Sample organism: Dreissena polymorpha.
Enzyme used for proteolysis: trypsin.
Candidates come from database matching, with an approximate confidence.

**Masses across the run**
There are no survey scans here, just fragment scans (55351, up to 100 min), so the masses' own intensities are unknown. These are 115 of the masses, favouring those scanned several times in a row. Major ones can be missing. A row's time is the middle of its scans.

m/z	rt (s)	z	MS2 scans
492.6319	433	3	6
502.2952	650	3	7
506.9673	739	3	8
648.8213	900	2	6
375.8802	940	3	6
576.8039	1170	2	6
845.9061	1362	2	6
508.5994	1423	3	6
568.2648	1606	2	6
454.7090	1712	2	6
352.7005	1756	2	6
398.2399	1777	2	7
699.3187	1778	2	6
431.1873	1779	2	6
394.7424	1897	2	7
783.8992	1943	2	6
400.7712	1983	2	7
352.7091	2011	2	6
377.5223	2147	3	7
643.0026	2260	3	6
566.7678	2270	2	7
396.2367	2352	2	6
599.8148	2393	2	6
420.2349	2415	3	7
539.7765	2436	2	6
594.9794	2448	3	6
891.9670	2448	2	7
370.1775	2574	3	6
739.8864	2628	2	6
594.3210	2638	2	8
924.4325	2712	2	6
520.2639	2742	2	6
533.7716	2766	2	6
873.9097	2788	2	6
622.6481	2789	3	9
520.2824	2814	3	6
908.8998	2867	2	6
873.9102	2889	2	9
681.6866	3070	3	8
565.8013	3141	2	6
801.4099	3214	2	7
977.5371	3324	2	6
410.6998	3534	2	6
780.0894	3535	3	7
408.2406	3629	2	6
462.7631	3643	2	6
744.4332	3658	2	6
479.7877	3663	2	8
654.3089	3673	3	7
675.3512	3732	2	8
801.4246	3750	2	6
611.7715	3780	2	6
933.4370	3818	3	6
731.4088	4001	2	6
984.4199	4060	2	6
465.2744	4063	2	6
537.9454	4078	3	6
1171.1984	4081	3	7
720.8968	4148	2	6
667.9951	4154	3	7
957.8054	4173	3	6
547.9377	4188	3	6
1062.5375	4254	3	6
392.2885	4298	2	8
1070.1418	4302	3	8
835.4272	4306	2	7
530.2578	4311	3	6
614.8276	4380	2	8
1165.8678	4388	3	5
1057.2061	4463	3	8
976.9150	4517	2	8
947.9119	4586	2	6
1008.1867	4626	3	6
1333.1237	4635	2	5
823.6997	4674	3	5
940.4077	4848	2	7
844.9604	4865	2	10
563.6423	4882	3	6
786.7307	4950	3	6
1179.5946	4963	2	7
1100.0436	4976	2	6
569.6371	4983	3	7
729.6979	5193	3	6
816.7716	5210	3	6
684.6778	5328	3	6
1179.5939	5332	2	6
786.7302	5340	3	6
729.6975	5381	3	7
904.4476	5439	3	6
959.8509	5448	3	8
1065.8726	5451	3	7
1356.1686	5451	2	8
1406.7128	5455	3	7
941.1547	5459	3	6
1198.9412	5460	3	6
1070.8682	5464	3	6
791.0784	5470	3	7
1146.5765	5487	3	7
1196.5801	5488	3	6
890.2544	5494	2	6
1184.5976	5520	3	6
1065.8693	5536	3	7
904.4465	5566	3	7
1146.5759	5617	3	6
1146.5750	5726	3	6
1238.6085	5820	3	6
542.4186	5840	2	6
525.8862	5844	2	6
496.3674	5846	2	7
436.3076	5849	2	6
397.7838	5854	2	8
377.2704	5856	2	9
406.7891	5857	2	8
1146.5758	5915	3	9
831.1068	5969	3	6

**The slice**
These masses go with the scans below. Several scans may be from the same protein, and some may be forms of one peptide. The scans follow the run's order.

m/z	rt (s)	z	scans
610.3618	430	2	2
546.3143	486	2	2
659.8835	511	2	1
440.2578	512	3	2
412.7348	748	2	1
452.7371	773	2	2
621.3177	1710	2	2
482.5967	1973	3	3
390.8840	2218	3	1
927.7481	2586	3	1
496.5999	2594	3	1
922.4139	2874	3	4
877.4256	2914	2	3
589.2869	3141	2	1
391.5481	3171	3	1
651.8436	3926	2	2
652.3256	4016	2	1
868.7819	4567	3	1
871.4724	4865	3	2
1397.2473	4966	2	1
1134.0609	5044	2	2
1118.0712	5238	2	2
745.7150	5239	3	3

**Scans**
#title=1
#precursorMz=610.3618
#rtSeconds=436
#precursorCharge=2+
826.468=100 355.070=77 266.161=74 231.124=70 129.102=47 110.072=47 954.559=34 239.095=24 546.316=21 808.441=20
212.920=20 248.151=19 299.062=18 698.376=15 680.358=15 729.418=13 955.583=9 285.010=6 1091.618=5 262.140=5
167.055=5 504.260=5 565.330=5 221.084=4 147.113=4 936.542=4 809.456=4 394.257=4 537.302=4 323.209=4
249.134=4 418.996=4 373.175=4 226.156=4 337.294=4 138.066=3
Labelled peaks: y7 at 826.468, b2 at 266.161, y1-H2O at 129.102, immonium H at 110.072, y8 at 954.559, y9++ at 546.316, y7-H2O at 808.441, b2-H2O at 248.151, internal PPKLED at 680.358, y6 at 729.418, y9 at 1091.618, y2 at 262.140, y4 at 504.260, y1 at 147.113, y8-H2O at 936.542, y7-NH3 at 809.456, b3 at 394.257, b9++ at 537.302, internal KPP at 323.209, b2-NH3 at 249.134, y3-H2O at 373.175, internal KP at 226.156
Top candidate: KHKPPKLEDK [near certain]
Source protein: F-actin cross-linking protein (DPMN_090261, A0A9D4KXE1)

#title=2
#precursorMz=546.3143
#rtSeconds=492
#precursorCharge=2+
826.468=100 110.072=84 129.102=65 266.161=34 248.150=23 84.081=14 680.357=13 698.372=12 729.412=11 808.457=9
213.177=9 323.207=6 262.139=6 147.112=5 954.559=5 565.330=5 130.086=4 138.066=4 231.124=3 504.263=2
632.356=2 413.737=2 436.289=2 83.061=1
Relative to scan 1, the neutral mass is about 128.10 Da lighter. Recurring here: scan 1's y1, y2, y4, y6, y7 and y8. Moved by the same mass: that scan's b3 to 266.161 (b2 here).
Labelled peaks: y7 at 826.468, immonium H at 110.072, y1-H2O at 129.102, b2 at 266.161, b2-H2O at 248.150, immonium K-NH3 at 84.081, internal PPKLED at 680.357, y6 at 729.412, y7-H2O at 808.457, internal KPP at 323.207, y2 at 262.139, y1 at 147.112, y8 at 954.559, internal PPKLE at 565.330, y1-NH3 at 130.086, y4 at 504.263, y5 at 632.356, y7++ at 413.737, internal PPKL at 436.289
Top candidate: HKPPKLEDK [near certain]
Source protein: F-actin cross-linking protein (DPMN_090261, A0A9D4KXE1)

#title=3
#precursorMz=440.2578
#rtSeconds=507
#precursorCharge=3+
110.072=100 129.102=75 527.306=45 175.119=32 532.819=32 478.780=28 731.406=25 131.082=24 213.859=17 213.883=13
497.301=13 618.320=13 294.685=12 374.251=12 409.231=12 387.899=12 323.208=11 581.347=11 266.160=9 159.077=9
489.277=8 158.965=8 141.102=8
Compared with scan 2, this peptide measures about 227.14 Da heavier. Shared peaks include that scan's b2. Shifted by that mass, divided by the ion's charge: scan 2's y1 to 374.251 (y3 here), y2 to 489.277 (y4 here), y4 to 731.406 (y6 here), y7++ to 527.306 (y9++ here).
Labelled peaks: immonium H at 110.072, y9++ at 527.306, y1 at 175.119, y8++ at 478.780, y6 at 731.406, y5 at 618.320, b5++ at 294.685, y3 at 374.251, internal KPP at 323.208, b2 at 266.160, y4 at 489.277
Top candidate: HKPPKLEDKAR [near certain]
Source protein: F-actin cross-linking protein (DPMN_090261, A0A9D4KXE1)

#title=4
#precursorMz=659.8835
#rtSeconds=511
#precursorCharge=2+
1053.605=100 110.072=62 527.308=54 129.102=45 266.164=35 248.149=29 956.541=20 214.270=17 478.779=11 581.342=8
Same neutral mass as scan 3, in a different charge state and at about the same time. Shared peaks include scan 3's b2, y8++ and y9++.
Labelled peaks: y9 at 1053.605, immonium H at 110.072, y9++ at 527.308, b2 at 266.164, b2-H2O at 248.149, y8 at 956.541, y8++ at 478.779
Top candidate: HKPPKLEDKAR [toss-up]
Source protein: F-actin cross-linking protein (DPMN_090261, A0A9D4KXE1), if the peptide is right

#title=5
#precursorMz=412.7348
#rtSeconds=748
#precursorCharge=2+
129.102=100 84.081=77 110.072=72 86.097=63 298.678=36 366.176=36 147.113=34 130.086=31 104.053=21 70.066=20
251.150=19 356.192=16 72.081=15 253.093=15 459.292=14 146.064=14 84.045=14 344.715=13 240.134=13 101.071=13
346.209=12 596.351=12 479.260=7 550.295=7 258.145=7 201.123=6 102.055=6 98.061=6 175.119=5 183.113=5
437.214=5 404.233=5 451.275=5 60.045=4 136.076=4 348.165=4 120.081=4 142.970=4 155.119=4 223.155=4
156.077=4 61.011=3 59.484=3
Labelled peaks: y1-H2O at 129.102, immonium K-NH3 at 84.081, immonium H at 110.072, immonium L/I at 86.097, y5++ at 298.678, b3 at 366.176, y1 at 147.113, y1-NH3 at 130.086, internal HL at 251.150, y6++ at 356.192, internal DH at 253.093, y4 at 459.292, immonium Q-NH3 at 84.045, b4++ at 240.134, immonium Q at 101.071, y3 at 346.209, y5 at 596.351, b4 at 479.260, b5 at 550.295, y2-NH3 at 258.145, a2 at 201.123, internal DHLA at 437.214, b3-H2O at 348.165, internal HL-CO at 223.155
Top candidate: LDHLAQK [near certain]
Source protein: F-actin cross-linking protein (DPMN_090261, A0A9D4KXE1)

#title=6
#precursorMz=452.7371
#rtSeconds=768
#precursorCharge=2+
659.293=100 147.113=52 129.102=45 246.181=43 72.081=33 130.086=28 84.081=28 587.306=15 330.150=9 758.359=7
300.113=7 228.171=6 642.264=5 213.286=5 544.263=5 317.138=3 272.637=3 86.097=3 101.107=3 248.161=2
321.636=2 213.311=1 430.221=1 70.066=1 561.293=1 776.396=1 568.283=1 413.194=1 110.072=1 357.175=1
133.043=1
Labelled peaks: b5 at 659.293, y1 at 147.113, y1-H2O at 129.102, y2 at 246.181, immonium V at 72.081, y1-NH3 at 130.086, immonium K-NH3 at 84.081, b5++ at 330.150, b6 at 758.359, b2-NH3 at 300.113, y2-H2O at 228.171, b5-NH3 at 642.264, b4 at 544.263, b2 at 317.138, b4++ at 272.637, immonium L/I at 86.097, immonium K at 101.107, b5-NH3++ at 321.636, b3 at 430.221, b3-NH3 at 413.194, a1 at 133.043
Top candidate: C[Carbamidomethyl]RLNDVK [near certain]
Source protein: F-actin cross-linking protein (DPMN_090261, A0A9D4KXE1)

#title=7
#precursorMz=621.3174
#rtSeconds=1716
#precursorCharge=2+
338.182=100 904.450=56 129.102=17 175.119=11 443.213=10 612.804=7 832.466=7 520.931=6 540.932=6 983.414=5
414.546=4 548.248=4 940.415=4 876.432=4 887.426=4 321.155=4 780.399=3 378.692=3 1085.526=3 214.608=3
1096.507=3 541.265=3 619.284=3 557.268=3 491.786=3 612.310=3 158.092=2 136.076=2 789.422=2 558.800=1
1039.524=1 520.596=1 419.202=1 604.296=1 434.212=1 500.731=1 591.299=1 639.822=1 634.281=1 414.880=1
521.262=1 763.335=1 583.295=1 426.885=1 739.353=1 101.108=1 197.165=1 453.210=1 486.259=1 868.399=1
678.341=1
Labelled peaks: y2 at 338.182, b7 at 904.450, y1 at 175.119, y6++ at 443.213, precursor-NH3++ at 612.804, y7-NH3 at 983.414, internal DEFR at 548.248, b7-NH3 at 887.426, y2-NH3 at 321.155, y5++ at 378.692, y8-NH3 at 1096.507, y8++ at 557.268, precursor-H2O++ at 612.310, y1-NH3 at 158.092, immonium Y at 136.076, b6 at 789.422, internal FRD at 419.202, y6-H2O++ at 434.212, y7++ at 500.731, y4-H2O at 591.299, y5-NH3 at 739.353, a1 at 101.108, y3 at 453.210, b4 at 486.259, y6-NH3 at 868.399
Top candidate: KLDEFRDYR [near certain]
Source protein: F-actin cross-linking protein (DPMN_090261, A0A9D4KXE1)

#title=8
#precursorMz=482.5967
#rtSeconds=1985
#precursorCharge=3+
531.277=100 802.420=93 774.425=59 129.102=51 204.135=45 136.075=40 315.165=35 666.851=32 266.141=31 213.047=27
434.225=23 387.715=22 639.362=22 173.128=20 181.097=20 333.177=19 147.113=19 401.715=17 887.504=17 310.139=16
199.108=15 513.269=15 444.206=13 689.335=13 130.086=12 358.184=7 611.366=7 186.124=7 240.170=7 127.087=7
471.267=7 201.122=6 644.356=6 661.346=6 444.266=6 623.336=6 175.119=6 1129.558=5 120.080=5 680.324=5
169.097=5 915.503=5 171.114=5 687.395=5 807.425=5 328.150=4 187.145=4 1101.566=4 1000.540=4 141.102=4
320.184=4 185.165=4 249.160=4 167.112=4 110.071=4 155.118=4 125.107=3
Labelled peaks: y5 at 531.277, b7 at 802.420, a7 at 774.425, y1-H2O at 129.102, y2 at 204.135, immonium Y at 136.075, b3 at 315.165, y12++ at 666.851, y5++ at 266.141, y4 at 434.225, b6 at 639.362, a2 at 173.128, internal PT-H2O at 181.097, y3 at 333.177, y1 at 147.113, b7++ at 401.715, a8 at 887.504, internal PTE-H2O at 310.139, internal PT at 199.108, y5-H2O at 513.269, y1-NH3 at 130.086, internal SNR at 358.184, a6 at 611.366, y2-H2O at 186.124, b4 at 471.267, b2 at 201.122, y6 at 644.356, y11++ at 623.336, internal PA at 169.097, b8 at 915.503, internal PT-CO at 171.114, y7 at 807.425, internal PTE at 328.150, internal PA-CO at 141.102, b6++ at 320.184
Top candidate: LSNRPAYLPTEGK [near certain]
Source protein: F-actin cross-linking protein (DPMN_090261, A0A9D4KXE1)

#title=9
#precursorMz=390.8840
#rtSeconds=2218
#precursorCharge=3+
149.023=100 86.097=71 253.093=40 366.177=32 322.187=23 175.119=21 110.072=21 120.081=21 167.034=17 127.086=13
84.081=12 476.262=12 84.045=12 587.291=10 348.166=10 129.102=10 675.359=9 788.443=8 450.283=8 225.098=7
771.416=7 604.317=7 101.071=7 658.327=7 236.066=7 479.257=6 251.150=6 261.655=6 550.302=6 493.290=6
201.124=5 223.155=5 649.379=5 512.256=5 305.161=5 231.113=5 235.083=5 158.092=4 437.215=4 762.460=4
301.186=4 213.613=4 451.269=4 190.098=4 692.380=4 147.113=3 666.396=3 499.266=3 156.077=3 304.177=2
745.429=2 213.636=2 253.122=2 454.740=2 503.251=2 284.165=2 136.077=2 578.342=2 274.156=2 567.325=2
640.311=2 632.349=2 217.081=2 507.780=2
Relative to scan 5, this peptide measures about 346.18 Da heavier. Shared peaks include that scan's b3, b4 and b5. Shifted by that mass: that scan's y1 to 493.290 (y3 here), y3 to 692.380 (y5 here).
Labelled peaks: immonium L/I at 86.097, internal DH at 253.093, b3 at 366.177, y2 at 322.187, y1 at 175.119, immonium H at 110.072, immonium F at 120.081, y3-NH3 at 476.262, immonium Q-NH3 at 84.045, b3-H2O at 348.166, y5-NH3 at 675.359, y6-NH3 at 788.443, internal DH-CO at 225.098, y4-NH3 at 604.317, immonium Q at 101.071, b4 at 479.257, internal HL at 251.150, b5 at 550.302, y3 at 493.290, a2 at 201.124, internal HL-CO at 223.155, y2-NH3 at 305.161, y1-NH3 at 158.092, internal DHLA at 437.215, a4 at 451.269, y5 at 692.380, y2-H2O at 304.177
Top candidate: LDHLAQK[Carbamyl]FR [very likely]
Source protein: F-actin cross-linking protein (DPMN_090261, A0A9D4KXE1)

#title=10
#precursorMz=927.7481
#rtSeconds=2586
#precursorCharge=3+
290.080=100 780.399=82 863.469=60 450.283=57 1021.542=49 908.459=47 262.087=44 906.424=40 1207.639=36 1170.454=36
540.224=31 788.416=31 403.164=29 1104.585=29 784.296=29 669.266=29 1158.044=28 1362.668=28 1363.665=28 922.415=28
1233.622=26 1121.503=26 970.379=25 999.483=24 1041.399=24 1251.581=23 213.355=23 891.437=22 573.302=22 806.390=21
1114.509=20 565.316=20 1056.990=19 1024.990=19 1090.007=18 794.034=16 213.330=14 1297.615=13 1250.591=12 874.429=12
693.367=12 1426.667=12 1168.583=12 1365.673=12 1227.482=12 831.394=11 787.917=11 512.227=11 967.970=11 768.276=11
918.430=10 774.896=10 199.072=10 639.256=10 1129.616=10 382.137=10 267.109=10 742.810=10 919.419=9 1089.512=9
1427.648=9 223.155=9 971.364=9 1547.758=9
Labelled peaks: b2 at 290.080, y6 at 780.399, y3 at 450.283, y8 at 1021.542, y7 at 908.459, a2 at 262.087, y15++ at 906.424, b9 at 1170.454, b4 at 540.224, b3 at 403.164, y9-CH4SO at 1104.585, b6 at 784.296, b5 at 669.266, y11-CH4SO at 1362.668, y11-CH4SO 13C at 1363.665, y10-CH4SO at 1233.622, y18++ at 1121.503, b7 at 970.379, y16++ at 999.483, b8 at 1041.399, y7-NH3 at 891.437, y13++ at 806.390, y4 at 565.316, y17++ at 1056.990, y17-CH4SO++ at 1024.990, y18-CH4SO++ 13C at 1090.007, y10 at 1297.615, y15-CH4SO++ at 874.429, y5 at 693.367, y11 at 1426.667, y9 at 1168.583, b10 at 1227.482, y20+++ at 831.394, a4 at 512.227, internal HED at 382.137, internal HE at 267.109, b12++ at 742.810, y18-CH4SO++ at 1089.512
Top candidate: C[Carbamidomethyl]EIHEDWAEGKEEM[Oxidation]LQSQDFKR [near certain]
Source protein: F-actin cross-linking protein (DPMN_090261, A0A9D4KXE1)

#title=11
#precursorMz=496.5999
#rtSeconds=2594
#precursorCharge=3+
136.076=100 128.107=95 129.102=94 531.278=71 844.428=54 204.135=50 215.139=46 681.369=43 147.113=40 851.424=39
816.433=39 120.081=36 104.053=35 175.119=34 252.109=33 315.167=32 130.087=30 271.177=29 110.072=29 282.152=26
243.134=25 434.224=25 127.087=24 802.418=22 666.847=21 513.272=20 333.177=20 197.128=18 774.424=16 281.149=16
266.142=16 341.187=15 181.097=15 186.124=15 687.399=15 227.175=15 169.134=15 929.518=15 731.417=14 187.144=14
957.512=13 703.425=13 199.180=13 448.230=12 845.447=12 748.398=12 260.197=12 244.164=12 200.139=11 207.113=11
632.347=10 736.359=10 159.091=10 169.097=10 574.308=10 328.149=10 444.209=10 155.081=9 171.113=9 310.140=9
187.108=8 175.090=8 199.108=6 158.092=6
Against scan 8, this peptide measures about 42.01 Da heavier. The peaks in common include scan 8's y1, y2, y3, y4, y5, y5++ and y12++. Shifted by that mass, divided by the ion's charge: that scan's b2 to 243.134, b4 to 513.272, b6 to 681.369, b6++ to 341.187, b7 to 844.428.
Labelled peaks: immonium Y at 136.076, a1 at 128.107, y1-H2O at 129.102, y5 at 531.278, b7 at 844.428, y2 at 204.135, a2 at 215.139, b6 at 681.369, y1 at 147.113, a7 at 816.433, y3-H2O at 315.167, y1-NH3 at 130.087, b2 at 243.134, y4 at 434.224, y12++ at 666.847, b4 at 513.272, y3 at 333.177, y5++ at 266.142, b6++ at 341.187, internal PT-H2O at 181.097, y2-H2O at 186.124, a8 at 929.518, b8 at 957.512, internal PA at 169.097, internal PTE at 328.149, internal PT-CO at 171.113, internal PTE-H2O at 310.140, y2-NH3 at 187.108, internal PT at 199.108
Top candidate: [Acetyl]-LSNRPAYLPTEGK [very likely]
Source protein: F-actin cross-linking protein (DPMN_090261, A0A9D4KXE1)

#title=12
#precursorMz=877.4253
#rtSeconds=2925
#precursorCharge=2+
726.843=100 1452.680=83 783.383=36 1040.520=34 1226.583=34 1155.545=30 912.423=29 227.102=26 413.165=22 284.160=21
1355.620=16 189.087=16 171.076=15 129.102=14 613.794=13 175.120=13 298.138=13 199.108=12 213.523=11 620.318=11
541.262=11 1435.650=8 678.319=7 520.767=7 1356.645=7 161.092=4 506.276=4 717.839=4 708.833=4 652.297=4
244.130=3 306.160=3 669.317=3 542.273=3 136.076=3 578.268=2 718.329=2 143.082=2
Labelled peaks: y12++ at 726.843, y12 at 1452.680, y6 at 783.383, y8 at 1040.520, y10 at 1226.583, y9 at 1155.545, y7 at 912.423, internal PE at 227.102, internal PEAD at 413.165, b3-H2O at 284.160, y11 at 1355.620, b2 at 189.087, b2-H2O at 171.076, y10++ at 613.794, y1 at 175.120, internal PEA at 298.138, internal PE-CO at 199.108, y5 at 620.318, internal PEADK at 541.262, y12-NH3 at 1435.650, y11++ at 678.319, y8++ at 520.767, a2 at 161.092, y4 at 506.276, y12-H2O++ at 717.839, internal DK at 244.130, y2 at 306.160, y11-H2O++ at 669.317, immonium Y at 136.076, y12-NH3++ at 718.329
Top candidate: STLPEADKEYNSIMR [near certain]
Source protein: F-actin cross-linking protein (DPMN_090261, A0A9D4KXE1)

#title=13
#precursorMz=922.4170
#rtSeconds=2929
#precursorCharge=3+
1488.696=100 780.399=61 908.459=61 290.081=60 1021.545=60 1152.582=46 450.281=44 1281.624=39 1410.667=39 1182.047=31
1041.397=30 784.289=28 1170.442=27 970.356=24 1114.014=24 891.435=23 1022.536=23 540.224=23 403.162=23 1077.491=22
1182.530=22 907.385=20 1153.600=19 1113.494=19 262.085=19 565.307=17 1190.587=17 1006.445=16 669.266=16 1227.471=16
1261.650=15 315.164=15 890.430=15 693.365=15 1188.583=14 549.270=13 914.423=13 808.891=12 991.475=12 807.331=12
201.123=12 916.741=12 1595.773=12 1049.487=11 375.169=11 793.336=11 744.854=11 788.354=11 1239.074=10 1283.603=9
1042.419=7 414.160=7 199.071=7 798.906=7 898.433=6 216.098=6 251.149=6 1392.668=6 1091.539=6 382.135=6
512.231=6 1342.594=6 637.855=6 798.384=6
Relative to scan 10, the neutral mass is about 15.99 Da lighter. Shared peaks include scan 10's b9, b10, y3, y4, y5, y6, y7 and y8. Shifted by that mass, divided by the ion's charge: scan 10's y9 to 1152.582, y10 to 1281.624, y11 to 1410.667, y13++ to 798.384, y15++ to 898.433.
Labelled peaks: y6 at 780.399, y7 at 908.459, b2 at 290.081, y8 at 1021.545, y9 at 1152.582, y3 at 450.281, y10 at 1281.624, y11 at 1410.667, y19++ at 1182.047, b8 at 1041.397, b6 at 784.289, b9 at 1170.442, b7 at 970.356, y7-NH3 at 891.435, b4 at 540.224, b3 at 403.162, y18++ at 1113.494, a2 at 262.085, y4 at 565.307, b5 at 669.266, b10 at 1227.471, internal EGK at 315.164, y7-H2O at 890.430, y5 at 693.365, y16++ at 991.475, b13++ at 807.331, precursor-NH3+++ at 916.741, y13 at 1595.773, a3 at 375.169, y15++ at 898.433, internal QS at 216.098, internal IH at 251.149, y11-H2O at 1392.668, internal HED at 382.135, a4 at 512.231, y13++ at 798.384
Top candidate: C[Carbamidomethyl]EIHEDWAEGKEEMLQSQDFKR [near certain]
Source protein: F-actin cross-linking protein (DPMN_090261, A0A9D4KXE1)
Probable co-eluting peptide: DLKPSNLAVNEDC[Carbamidomethyl]ELK [z=2] - y4 at 549.270, y6 at 793.336, y7 at 907.385, y8 at 1006.445, y9 at 1077.491, y13 at 1488.696

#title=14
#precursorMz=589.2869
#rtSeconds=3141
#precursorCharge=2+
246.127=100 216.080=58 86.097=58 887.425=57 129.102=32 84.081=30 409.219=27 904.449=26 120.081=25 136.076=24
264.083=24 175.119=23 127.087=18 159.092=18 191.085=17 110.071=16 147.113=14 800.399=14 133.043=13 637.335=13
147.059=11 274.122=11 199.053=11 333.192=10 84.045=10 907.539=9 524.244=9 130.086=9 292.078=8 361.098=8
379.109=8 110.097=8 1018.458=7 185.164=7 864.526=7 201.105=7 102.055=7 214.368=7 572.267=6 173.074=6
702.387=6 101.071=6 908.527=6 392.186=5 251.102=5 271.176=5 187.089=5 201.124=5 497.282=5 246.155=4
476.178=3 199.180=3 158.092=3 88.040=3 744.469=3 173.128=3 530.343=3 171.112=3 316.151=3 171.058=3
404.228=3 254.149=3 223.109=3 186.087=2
Labelled peaks: a2 at 246.127, immonium L/I at 86.097, y8-NH3 at 887.425, y1-H2O at 129.102, immonium K-NH3 at 84.081, y7++ at 409.219, y8 at 904.449, immonium W at 159.092, y1 at 147.113, y7-NH3 at 800.399, a1 at 147.059, b2 at 274.122, y2 at 333.192, y1-NH3 at 130.086, y6 at 702.387, b4 at 476.178, internal AN-CO at 158.092, immonium D at 88.040, internal SDI at 316.151, y3 at 404.228, internal AN at 186.087
Top candidate: [Carbamyl]-MVSDIANAWK [very likely]
Source protein: F-actin cross-linking protein (DPMN_090261, A0A9D4KXE1)

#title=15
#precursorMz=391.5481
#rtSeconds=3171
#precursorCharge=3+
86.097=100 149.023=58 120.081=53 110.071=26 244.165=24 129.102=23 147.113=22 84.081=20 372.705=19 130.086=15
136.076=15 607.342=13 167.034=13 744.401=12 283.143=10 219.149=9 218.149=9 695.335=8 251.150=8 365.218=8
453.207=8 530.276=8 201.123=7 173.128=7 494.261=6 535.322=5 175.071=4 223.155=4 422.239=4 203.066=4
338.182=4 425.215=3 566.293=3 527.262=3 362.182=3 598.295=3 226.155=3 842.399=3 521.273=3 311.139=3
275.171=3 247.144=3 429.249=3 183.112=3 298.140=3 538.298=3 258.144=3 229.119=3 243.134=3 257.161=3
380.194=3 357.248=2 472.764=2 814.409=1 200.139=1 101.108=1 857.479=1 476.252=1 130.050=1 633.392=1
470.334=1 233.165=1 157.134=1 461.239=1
Labelled peaks: immonium L/I at 86.097, immonium F at 120.081, immonium H at 110.071, y1-H2O at 129.102, y1 at 147.113, immonium K-NH3 at 84.081, y6++ at 372.705, y1-NH3 at 130.086, y5 at 607.342, y6 at 744.401, y2 at 218.149, internal LH at 251.150, y3 at 365.218, internal DSLH at 453.207, y9++ at 530.276, a2 at 201.123, y4 at 494.261, internal DS-CO at 175.071, internal LH-CO at 223.155, internal DS at 203.066, internal SLH at 338.182, b5 at 566.293, internal HLEF at 527.262, internal HLE-H2O at 362.182, y9-H2O++ at 521.273, y7++ at 429.249, y3++ at 183.112, b3-H2O at 298.140, a5 at 538.298, b2 at 229.119, internal LE at 243.134, internal HLE at 380.194, y8++ at 472.764, y2-H2O at 200.139, immonium K at 101.108, y7 at 857.479, y4-H2O at 476.252, internal LEFA at 461.239
Top candidate: IDSLHLEFAK [near certain]
Source protein: F-actin cross-linking protein (DPMN_090261, A0A9D4KXE1)

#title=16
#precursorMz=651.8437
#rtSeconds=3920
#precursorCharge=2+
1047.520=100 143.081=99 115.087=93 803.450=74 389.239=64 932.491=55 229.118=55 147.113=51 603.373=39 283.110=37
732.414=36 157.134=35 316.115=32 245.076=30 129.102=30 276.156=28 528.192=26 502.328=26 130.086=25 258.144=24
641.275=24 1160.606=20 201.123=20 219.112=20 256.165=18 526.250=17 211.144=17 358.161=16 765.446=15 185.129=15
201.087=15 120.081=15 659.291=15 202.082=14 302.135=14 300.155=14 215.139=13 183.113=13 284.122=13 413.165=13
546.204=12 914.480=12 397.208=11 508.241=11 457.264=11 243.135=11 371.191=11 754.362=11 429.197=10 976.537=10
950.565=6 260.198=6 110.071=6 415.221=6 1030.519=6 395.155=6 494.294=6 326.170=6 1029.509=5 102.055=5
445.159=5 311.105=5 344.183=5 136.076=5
Labelled peaks: y9 at 1047.520, b2 at 143.081, a2 at 115.087, y7 at 803.450, y3 at 389.239, y8 at 932.491, internal LD at 229.118, y1 at 147.113, y5 at 603.373, y6 at 732.414, internal AL-CO at 157.134, internal DEA at 316.115, internal DE at 245.076, y1-H2O at 129.102, y2 at 276.156, y4 at 502.328, y1-NH3 at 130.086, y2-H2O at 258.144, y10 at 1160.606, internal LD-CO at 201.123, b3 at 256.165, internal LDE at 358.161, internal AL at 185.129, internal EA at 201.087, internal AET at 302.135, internal ALD at 300.155, internal TI at 215.139, internal AET-H2O at 284.122, y8-H2O at 914.480, internal ETIL at 457.264, internal LE at 243.135, b4 at 371.191, internal ALDE at 429.197, internal AETI at 415.221, y9-H2O 13C at 1030.519, internal ETI-H2O at 326.170, y9-H2O at 1029.509, immonium E at 102.055, internal DEAE at 445.159, internal ETI at 344.183
Top candidate: AALDEAETILEK [near certain]
Source protein: F-actin cross-linking protein (DPMN_090261, A0A9D4KXE1)

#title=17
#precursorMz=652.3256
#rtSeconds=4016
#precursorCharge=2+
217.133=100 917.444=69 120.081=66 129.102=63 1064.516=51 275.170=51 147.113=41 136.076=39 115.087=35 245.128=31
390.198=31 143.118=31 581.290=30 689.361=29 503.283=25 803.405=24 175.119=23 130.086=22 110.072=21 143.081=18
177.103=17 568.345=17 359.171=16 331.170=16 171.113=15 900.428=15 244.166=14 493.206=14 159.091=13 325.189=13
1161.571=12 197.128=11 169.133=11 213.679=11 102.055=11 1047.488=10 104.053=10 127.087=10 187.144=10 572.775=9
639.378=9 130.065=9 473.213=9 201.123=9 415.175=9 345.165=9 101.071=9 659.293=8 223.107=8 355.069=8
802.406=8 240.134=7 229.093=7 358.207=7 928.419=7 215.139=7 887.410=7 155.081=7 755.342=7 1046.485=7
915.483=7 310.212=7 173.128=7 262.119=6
Labelled peaks: internal PF-CO at 217.133, y8 at 917.444, immonium F at 120.081, y1-H2O at 129.102, y9 at 1064.516, y3 at 275.170, y1 at 147.113, a2 at 115.087, internal PF at 245.128, y4 at 390.198, y10++ at 581.290, y6 at 689.361, y5 at 503.283, y7 at 803.405, y1-NH3 at 130.086, b2 at 143.081, internal PFN at 359.171, y8-NH3 at 900.428, immonium W at 159.091, y10 at 1161.571, y9-NH3 at 1047.488, y10-NH3++ at 572.775, internal PFNN at 473.213, y2-NH3 at 201.123, internal NNW at 415.175, internal PFNNW at 659.293, b3 at 240.134, internal NN at 229.093, internal FN at 262.119
Top candidate: AAPFNNWLDGAK [near certain]
Source protein: F-actin cross-linking protein (DPMN_090261, A0A9D4KXE1)

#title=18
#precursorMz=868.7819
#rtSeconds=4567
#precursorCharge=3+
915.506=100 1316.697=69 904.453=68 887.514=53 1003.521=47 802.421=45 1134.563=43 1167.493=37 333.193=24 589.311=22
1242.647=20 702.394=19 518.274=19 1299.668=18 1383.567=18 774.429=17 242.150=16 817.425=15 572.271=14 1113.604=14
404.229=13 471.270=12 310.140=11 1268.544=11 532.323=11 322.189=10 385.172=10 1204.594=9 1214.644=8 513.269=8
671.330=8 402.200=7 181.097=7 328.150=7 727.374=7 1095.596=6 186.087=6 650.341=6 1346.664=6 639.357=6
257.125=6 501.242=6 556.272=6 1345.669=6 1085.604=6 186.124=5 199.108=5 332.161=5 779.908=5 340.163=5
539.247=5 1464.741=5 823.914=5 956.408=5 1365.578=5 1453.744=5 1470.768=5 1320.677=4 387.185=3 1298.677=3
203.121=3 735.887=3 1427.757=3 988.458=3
Labelled peaks: -
Top candidate: none found

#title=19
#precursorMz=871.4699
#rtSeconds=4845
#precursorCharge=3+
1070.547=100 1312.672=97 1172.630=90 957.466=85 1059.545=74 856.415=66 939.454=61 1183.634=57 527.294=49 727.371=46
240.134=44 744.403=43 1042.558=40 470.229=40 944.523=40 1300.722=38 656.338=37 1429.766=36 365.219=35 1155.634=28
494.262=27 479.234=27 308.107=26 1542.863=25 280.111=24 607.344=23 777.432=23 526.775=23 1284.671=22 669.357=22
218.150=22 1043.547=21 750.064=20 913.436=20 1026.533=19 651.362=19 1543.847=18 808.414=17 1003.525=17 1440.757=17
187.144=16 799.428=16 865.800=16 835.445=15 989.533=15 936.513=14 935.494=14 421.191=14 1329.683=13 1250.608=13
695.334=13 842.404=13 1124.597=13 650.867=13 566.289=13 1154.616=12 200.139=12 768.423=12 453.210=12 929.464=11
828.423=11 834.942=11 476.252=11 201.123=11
Against scan 15, the neutral mass is about 1439.77 Da heavier. Recurring here: that scan's y2, y3, y4, y5 and y6.
Labelled peaks: b10 at 1070.547, b12 at 1312.672, y10 at 1172.630, b9 at 957.466, y9 at 1059.545, b8 at 856.415, b9-H2O at 939.454, b11 at 1183.634, b5 at 527.294, b7 at 727.371, y6 at 744.403, a10 at 1042.558, b9-H2O++ at 470.229, y8 at 944.523, y11 at 1300.722, b6 at 656.338, y12 at 1429.766, y3 at 365.219, a11 at 1155.634, y4 at 494.262, b9++ at 479.234, y13 at 1542.863, y5 at 607.344, b14++ at 777.432, b10-H2O++ at 526.775, a12 at 1284.671, y2 at 218.150, y18++ at 1043.547, y11++ 13C at 651.362, b18++ at 1003.525, b13 at 1440.757, precursor-NH3+++ at 865.800, b15++ 13C at 835.445, b20++ at 1124.597, y11++ at 650.867, y10-H2O at 1154.616, y2-H2O at 200.139, b14-H2O++ at 768.423, internal DSLH at 453.210, a9 at 929.464, a8 at 828.423, b15++ at 834.942, y4-H2O at 476.252, y2-NH3 at 201.123
Top candidate: RAALDEAETILEKIDSLHLEFAK [near certain]
Source protein: F-actin cross-linking protein (DPMN_090261, A0A9D4KXE1)

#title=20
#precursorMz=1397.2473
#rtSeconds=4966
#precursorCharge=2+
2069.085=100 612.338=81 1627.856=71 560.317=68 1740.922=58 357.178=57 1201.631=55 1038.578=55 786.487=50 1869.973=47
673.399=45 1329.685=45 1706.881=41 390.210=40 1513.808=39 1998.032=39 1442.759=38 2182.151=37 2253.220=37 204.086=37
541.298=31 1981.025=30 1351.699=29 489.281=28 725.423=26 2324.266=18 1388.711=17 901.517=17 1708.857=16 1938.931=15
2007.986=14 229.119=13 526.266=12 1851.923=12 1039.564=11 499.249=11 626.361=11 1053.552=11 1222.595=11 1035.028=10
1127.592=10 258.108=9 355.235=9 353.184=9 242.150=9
Labelled peaks: y18 at 2069.085, b6 at 612.338, y14 at 1627.856, y5 at 560.317, y15 at 1740.922, b3 at 357.178, y10 at 1201.631, y9 at 1038.578, y7 at 786.487, y16 at 1869.973, y6 at 673.399, y11 at 1329.685, y3 at 390.210, y13 at 1513.808, y17 at 1998.032, y12 at 1442.759, y19 at 2182.151, y20 at 2253.220, b5 at 541.298, y17-NH3 at 1981.025, b13 at 1351.699, y4 at 489.281, b7 at 725.423, y21 at 2324.266, precursor-NH3++ at 1388.711, y8 at 901.517, b18 at 2007.986, b2 at 229.119, b10 at 1053.552, y18++ at 1035.028, internal EQ at 258.108, internal QI at 242.150
Top candidate: VEQIAAIAQELNALQYHDILAVNTR [near certain]
Source protein: F-actin cross-linking protein (DPMN_090261, A0A9D4KXE1)

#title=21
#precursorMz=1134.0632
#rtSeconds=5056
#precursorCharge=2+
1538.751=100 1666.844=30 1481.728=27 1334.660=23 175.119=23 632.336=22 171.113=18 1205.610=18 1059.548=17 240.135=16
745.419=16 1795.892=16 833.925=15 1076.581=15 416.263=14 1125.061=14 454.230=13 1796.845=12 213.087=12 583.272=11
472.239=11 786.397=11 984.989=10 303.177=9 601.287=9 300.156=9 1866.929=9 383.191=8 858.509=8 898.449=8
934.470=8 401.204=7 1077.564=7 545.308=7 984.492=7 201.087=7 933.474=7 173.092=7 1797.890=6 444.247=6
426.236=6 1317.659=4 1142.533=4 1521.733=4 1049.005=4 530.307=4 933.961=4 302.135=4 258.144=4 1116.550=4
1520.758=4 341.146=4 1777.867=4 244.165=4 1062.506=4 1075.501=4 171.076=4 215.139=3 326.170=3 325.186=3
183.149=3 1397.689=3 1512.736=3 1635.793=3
Labelled peaks: y12 at 1538.751, y13 at 1666.844, y11 at 1481.728, y10 at 1334.660, y1 at 175.119, y5 at 632.336, b2 at 171.113, y9 at 1205.610, y8-NH3 at 1059.548, internal EK-H2O at 240.135, y6 at 745.419, y14 at 1795.892, y13++ at 833.925, y8 at 1076.581, y3 at 416.263, precursor-H2O++ at 1125.061, b5-H2O at 454.230, b6-H2O at 583.272, b5 at 472.239, b8 at 786.397, y16++ 13C at 984.989, y2 at 303.177, b6 at 601.287, b3 at 300.156, y15 at 1866.929, b4-H2O at 383.191, y7 at 858.509, y14++ at 898.449, y15++ 13C at 934.470, b4 at 401.204, y4 at 545.308, y16++ at 984.492, internal AE at 201.087, b9 at 933.474, internal TA at 173.092, a5 at 444.247, y12-NH3 at 1521.733, y17++ at 1049.005, y15++ at 933.961, internal ETA at 302.135, internal EK at 258.144, y12-H2O at 1520.758, y14-H2O at 1777.867, b10 at 1062.506, b14 at 1635.793
Top candidate: GLETAEKGFEEW[Dioxidation]LLSELQR [very likely]
Source protein: F-actin cross-linking protein (DPMN_090261, A0A9D4KXE1)

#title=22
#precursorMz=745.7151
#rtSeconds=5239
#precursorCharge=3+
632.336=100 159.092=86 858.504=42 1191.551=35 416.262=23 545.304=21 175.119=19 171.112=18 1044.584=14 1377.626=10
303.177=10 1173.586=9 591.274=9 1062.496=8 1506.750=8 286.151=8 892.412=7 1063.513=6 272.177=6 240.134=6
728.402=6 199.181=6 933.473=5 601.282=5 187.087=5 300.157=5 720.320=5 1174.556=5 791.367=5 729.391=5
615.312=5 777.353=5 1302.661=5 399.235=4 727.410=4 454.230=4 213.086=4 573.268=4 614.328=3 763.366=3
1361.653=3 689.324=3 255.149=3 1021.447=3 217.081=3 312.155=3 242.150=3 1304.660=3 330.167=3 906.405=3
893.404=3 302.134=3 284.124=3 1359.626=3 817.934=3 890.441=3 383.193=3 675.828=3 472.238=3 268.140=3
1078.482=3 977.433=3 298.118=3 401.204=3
Compared with scan 21, the neutral mass is about 31.99 Da lighter. The peaks in common include scan 21's b9, b10, y1, y2, y3, y4, y5 and y7. Moved by the same mass, divided by the ion's charge: scan 21's y8 to 1044.584, y10 to 1302.661, y12 to 1506.750, y13++ to 817.934.
Labelled peaks: y5 at 632.336, immonium W at 159.092, y7 at 858.504, b11 at 1191.551, y3 at 416.262, y4 at 545.304, y1 at 175.119, b2 at 171.112, y8 at 1044.584, b12 at 1377.626, y2 at 303.177, b10 at 1062.496, y12 at 1506.750, y2-NH3 at 286.151, y6-NH3 at 728.402, b9 at 933.473, b6 at 601.282, b3 at 300.157, b7 at 729.391, y5-NH3 at 615.312, y10 at 1302.661, y3-NH3 at 399.235, y6-H2O at 727.410, b5-H2O at 454.230, y5-H2O at 614.328, b12++ at 689.324, internal SE at 217.081, internal LSE-H2O at 312.155, internal LQ at 242.150, internal LSE at 330.167, internal ETA at 302.134, internal ETA-H2O at 284.124, b12-H2O at 1359.626, y13++ at 817.934, b4-H2O at 383.193, b5 at 472.238, b4 at 401.204
Top candidate: GLETAEKGFEEWLLSELQR [near certain]
Source protein: F-actin cross-linking protein (DPMN_090261, A0A9D4KXE1)

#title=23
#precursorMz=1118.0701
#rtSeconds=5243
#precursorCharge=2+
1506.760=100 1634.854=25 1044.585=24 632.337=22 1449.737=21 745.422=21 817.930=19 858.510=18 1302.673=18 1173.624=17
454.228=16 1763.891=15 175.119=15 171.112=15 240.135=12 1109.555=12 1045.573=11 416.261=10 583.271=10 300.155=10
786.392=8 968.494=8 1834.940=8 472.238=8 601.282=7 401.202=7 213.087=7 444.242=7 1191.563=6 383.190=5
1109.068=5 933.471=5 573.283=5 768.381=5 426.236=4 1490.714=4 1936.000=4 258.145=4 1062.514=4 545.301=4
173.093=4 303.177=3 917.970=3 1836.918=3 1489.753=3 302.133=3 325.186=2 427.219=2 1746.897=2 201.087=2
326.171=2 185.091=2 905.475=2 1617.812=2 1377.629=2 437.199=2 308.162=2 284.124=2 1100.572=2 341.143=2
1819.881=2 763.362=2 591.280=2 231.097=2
Same neutral mass as scan 22, at another charge and at about the same time. The peaks in common include that scan's y3, y4, y5, y7, y8, y10, y12 and y13++.
Labelled peaks: y12 at 1506.760, y13 at 1634.854, y8 at 1044.585, y5 at 632.337, y11 at 1449.737, y6 at 745.422, y13++ at 817.930, y7 at 858.510, y10 at 1302.673, y9 at 1173.624, b5-H2O at 454.228, y14 at 1763.891, y1 at 175.119, b2 at 171.112, internal EK-H2O at 240.135, precursor-NH3++ at 1109.555, y3 at 416.261, b6-H2O at 583.271, b3 at 300.155, b8 at 786.392, y16++ at 968.494, y15 at 1834.940, b5 at 472.238, b6 at 601.282, b4 at 401.202, internal ET-H2O at 213.087, a5 at 444.242, b11 at 1191.563, b4-H2O at 383.190, precursor-H2O++ at 1109.068, b9 at 933.471, b8-H2O at 768.381, b13 at 1490.714, y16 at 1936.000, internal EK at 258.145, b10 at 1062.514, y4 at 545.301, internal TA at 173.093, y2 at 303.177, y15++ at 917.970, internal ETA at 302.133, internal AE at 201.087, a9 at 905.475, y13-NH3 at 1617.812, b12 at 1377.629, internal ETA-H2O at 284.124, b16 at 1819.881, internal ET at 231.097
Top candidate: GLETAEKGFEEWLLSELQR [near certain]
Source protein: F-actin cross-linking protein (DPMN_090261, A0A9D4KXE1)

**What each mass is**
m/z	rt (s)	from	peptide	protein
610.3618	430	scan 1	KHKPPKLEDK	F-actin cross-linking protein (A0A9D4KXE1)
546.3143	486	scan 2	HKPPKLEDK	F-actin cross-linking protein (A0A9D4KXE1)
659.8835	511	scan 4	HKPPKLEDKAR (uncertain)	F-actin cross-linking protein (A0A9D4KXE1), if the peptide is right
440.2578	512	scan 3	HKPPKLEDKAR	F-actin cross-linking protein (A0A9D4KXE1)
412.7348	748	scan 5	LDHLAQK	F-actin cross-linking protein (A0A9D4KXE1)
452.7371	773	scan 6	C[Carbamidomethyl]RLNDVK	F-actin cross-linking protein (A0A9D4KXE1)
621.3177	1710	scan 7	KLDEFRDYR	F-actin cross-linking protein (A0A9D4KXE1)
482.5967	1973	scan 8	LSNRPAYLPTEGK	F-actin cross-linking protein (A0A9D4KXE1)
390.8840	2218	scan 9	LDHLAQK[Carbamyl]FR	F-actin cross-linking protein (A0A9D4KXE1)
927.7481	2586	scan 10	C[Carbamidomethyl]EIHEDWAEGKEEM[Oxidation]LQSQDFKR	F-actin cross-linking protein (A0A9D4KXE1)
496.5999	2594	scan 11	[Acetyl]-LSNRPAYLPTEGK	F-actin cross-linking protein (A0A9D4KXE1)
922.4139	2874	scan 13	C[Carbamidomethyl]EIHEDWAEGKEEMLQSQDFKR	F-actin cross-linking protein (A0A9D4KXE1)
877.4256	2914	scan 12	STLPEADKEYNSIMR	F-actin cross-linking protein (A0A9D4KXE1)
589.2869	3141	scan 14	[Carbamyl]-MVSDIANAWK	F-actin cross-linking protein (A0A9D4KXE1)
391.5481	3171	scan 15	IDSLHLEFAK	F-actin cross-linking protein (A0A9D4KXE1)
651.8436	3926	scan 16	AALDEAETILEK	F-actin cross-linking protein (A0A9D4KXE1)
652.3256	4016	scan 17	AAPFNNWLDGAK	F-actin cross-linking protein (A0A9D4KXE1)
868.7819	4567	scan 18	no label	-
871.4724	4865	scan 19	RAALDEAETILEKIDSLHLEFAK	F-actin cross-linking protein (A0A9D4KXE1)
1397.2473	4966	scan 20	VEQIAAIAQELNALQYHDILAVNTR	F-actin cross-linking protein (A0A9D4KXE1)
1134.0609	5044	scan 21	GLETAEKGFEEW[Dioxidation]LLSELQR	F-actin cross-linking protein (A0A9D4KXE1)
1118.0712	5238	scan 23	GLETAEKGFEEWLLSELQR	F-actin cross-linking protein (A0A9D4KXE1)
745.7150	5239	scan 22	GLETAEKGFEEWLLSELQR	F-actin cross-linking protein (A0A9D4KXE1)

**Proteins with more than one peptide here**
- Scans 1, 2, 3, 5, 6, 7, 8, 9, 10, 11, 12, 13, 14, 15, 16, 17, 19, 20, 21, 22 and 23: 17 peptides of F-actin cross-linking protein (DPMN_090261, A0A9D4KXE1). These scans cover residues 311-319, 321-332, 346-387, 391-399, 402-430, 450-474, 493-515, 517-528 and 555-569 of its 927 residues. Scan 4 may belong here too.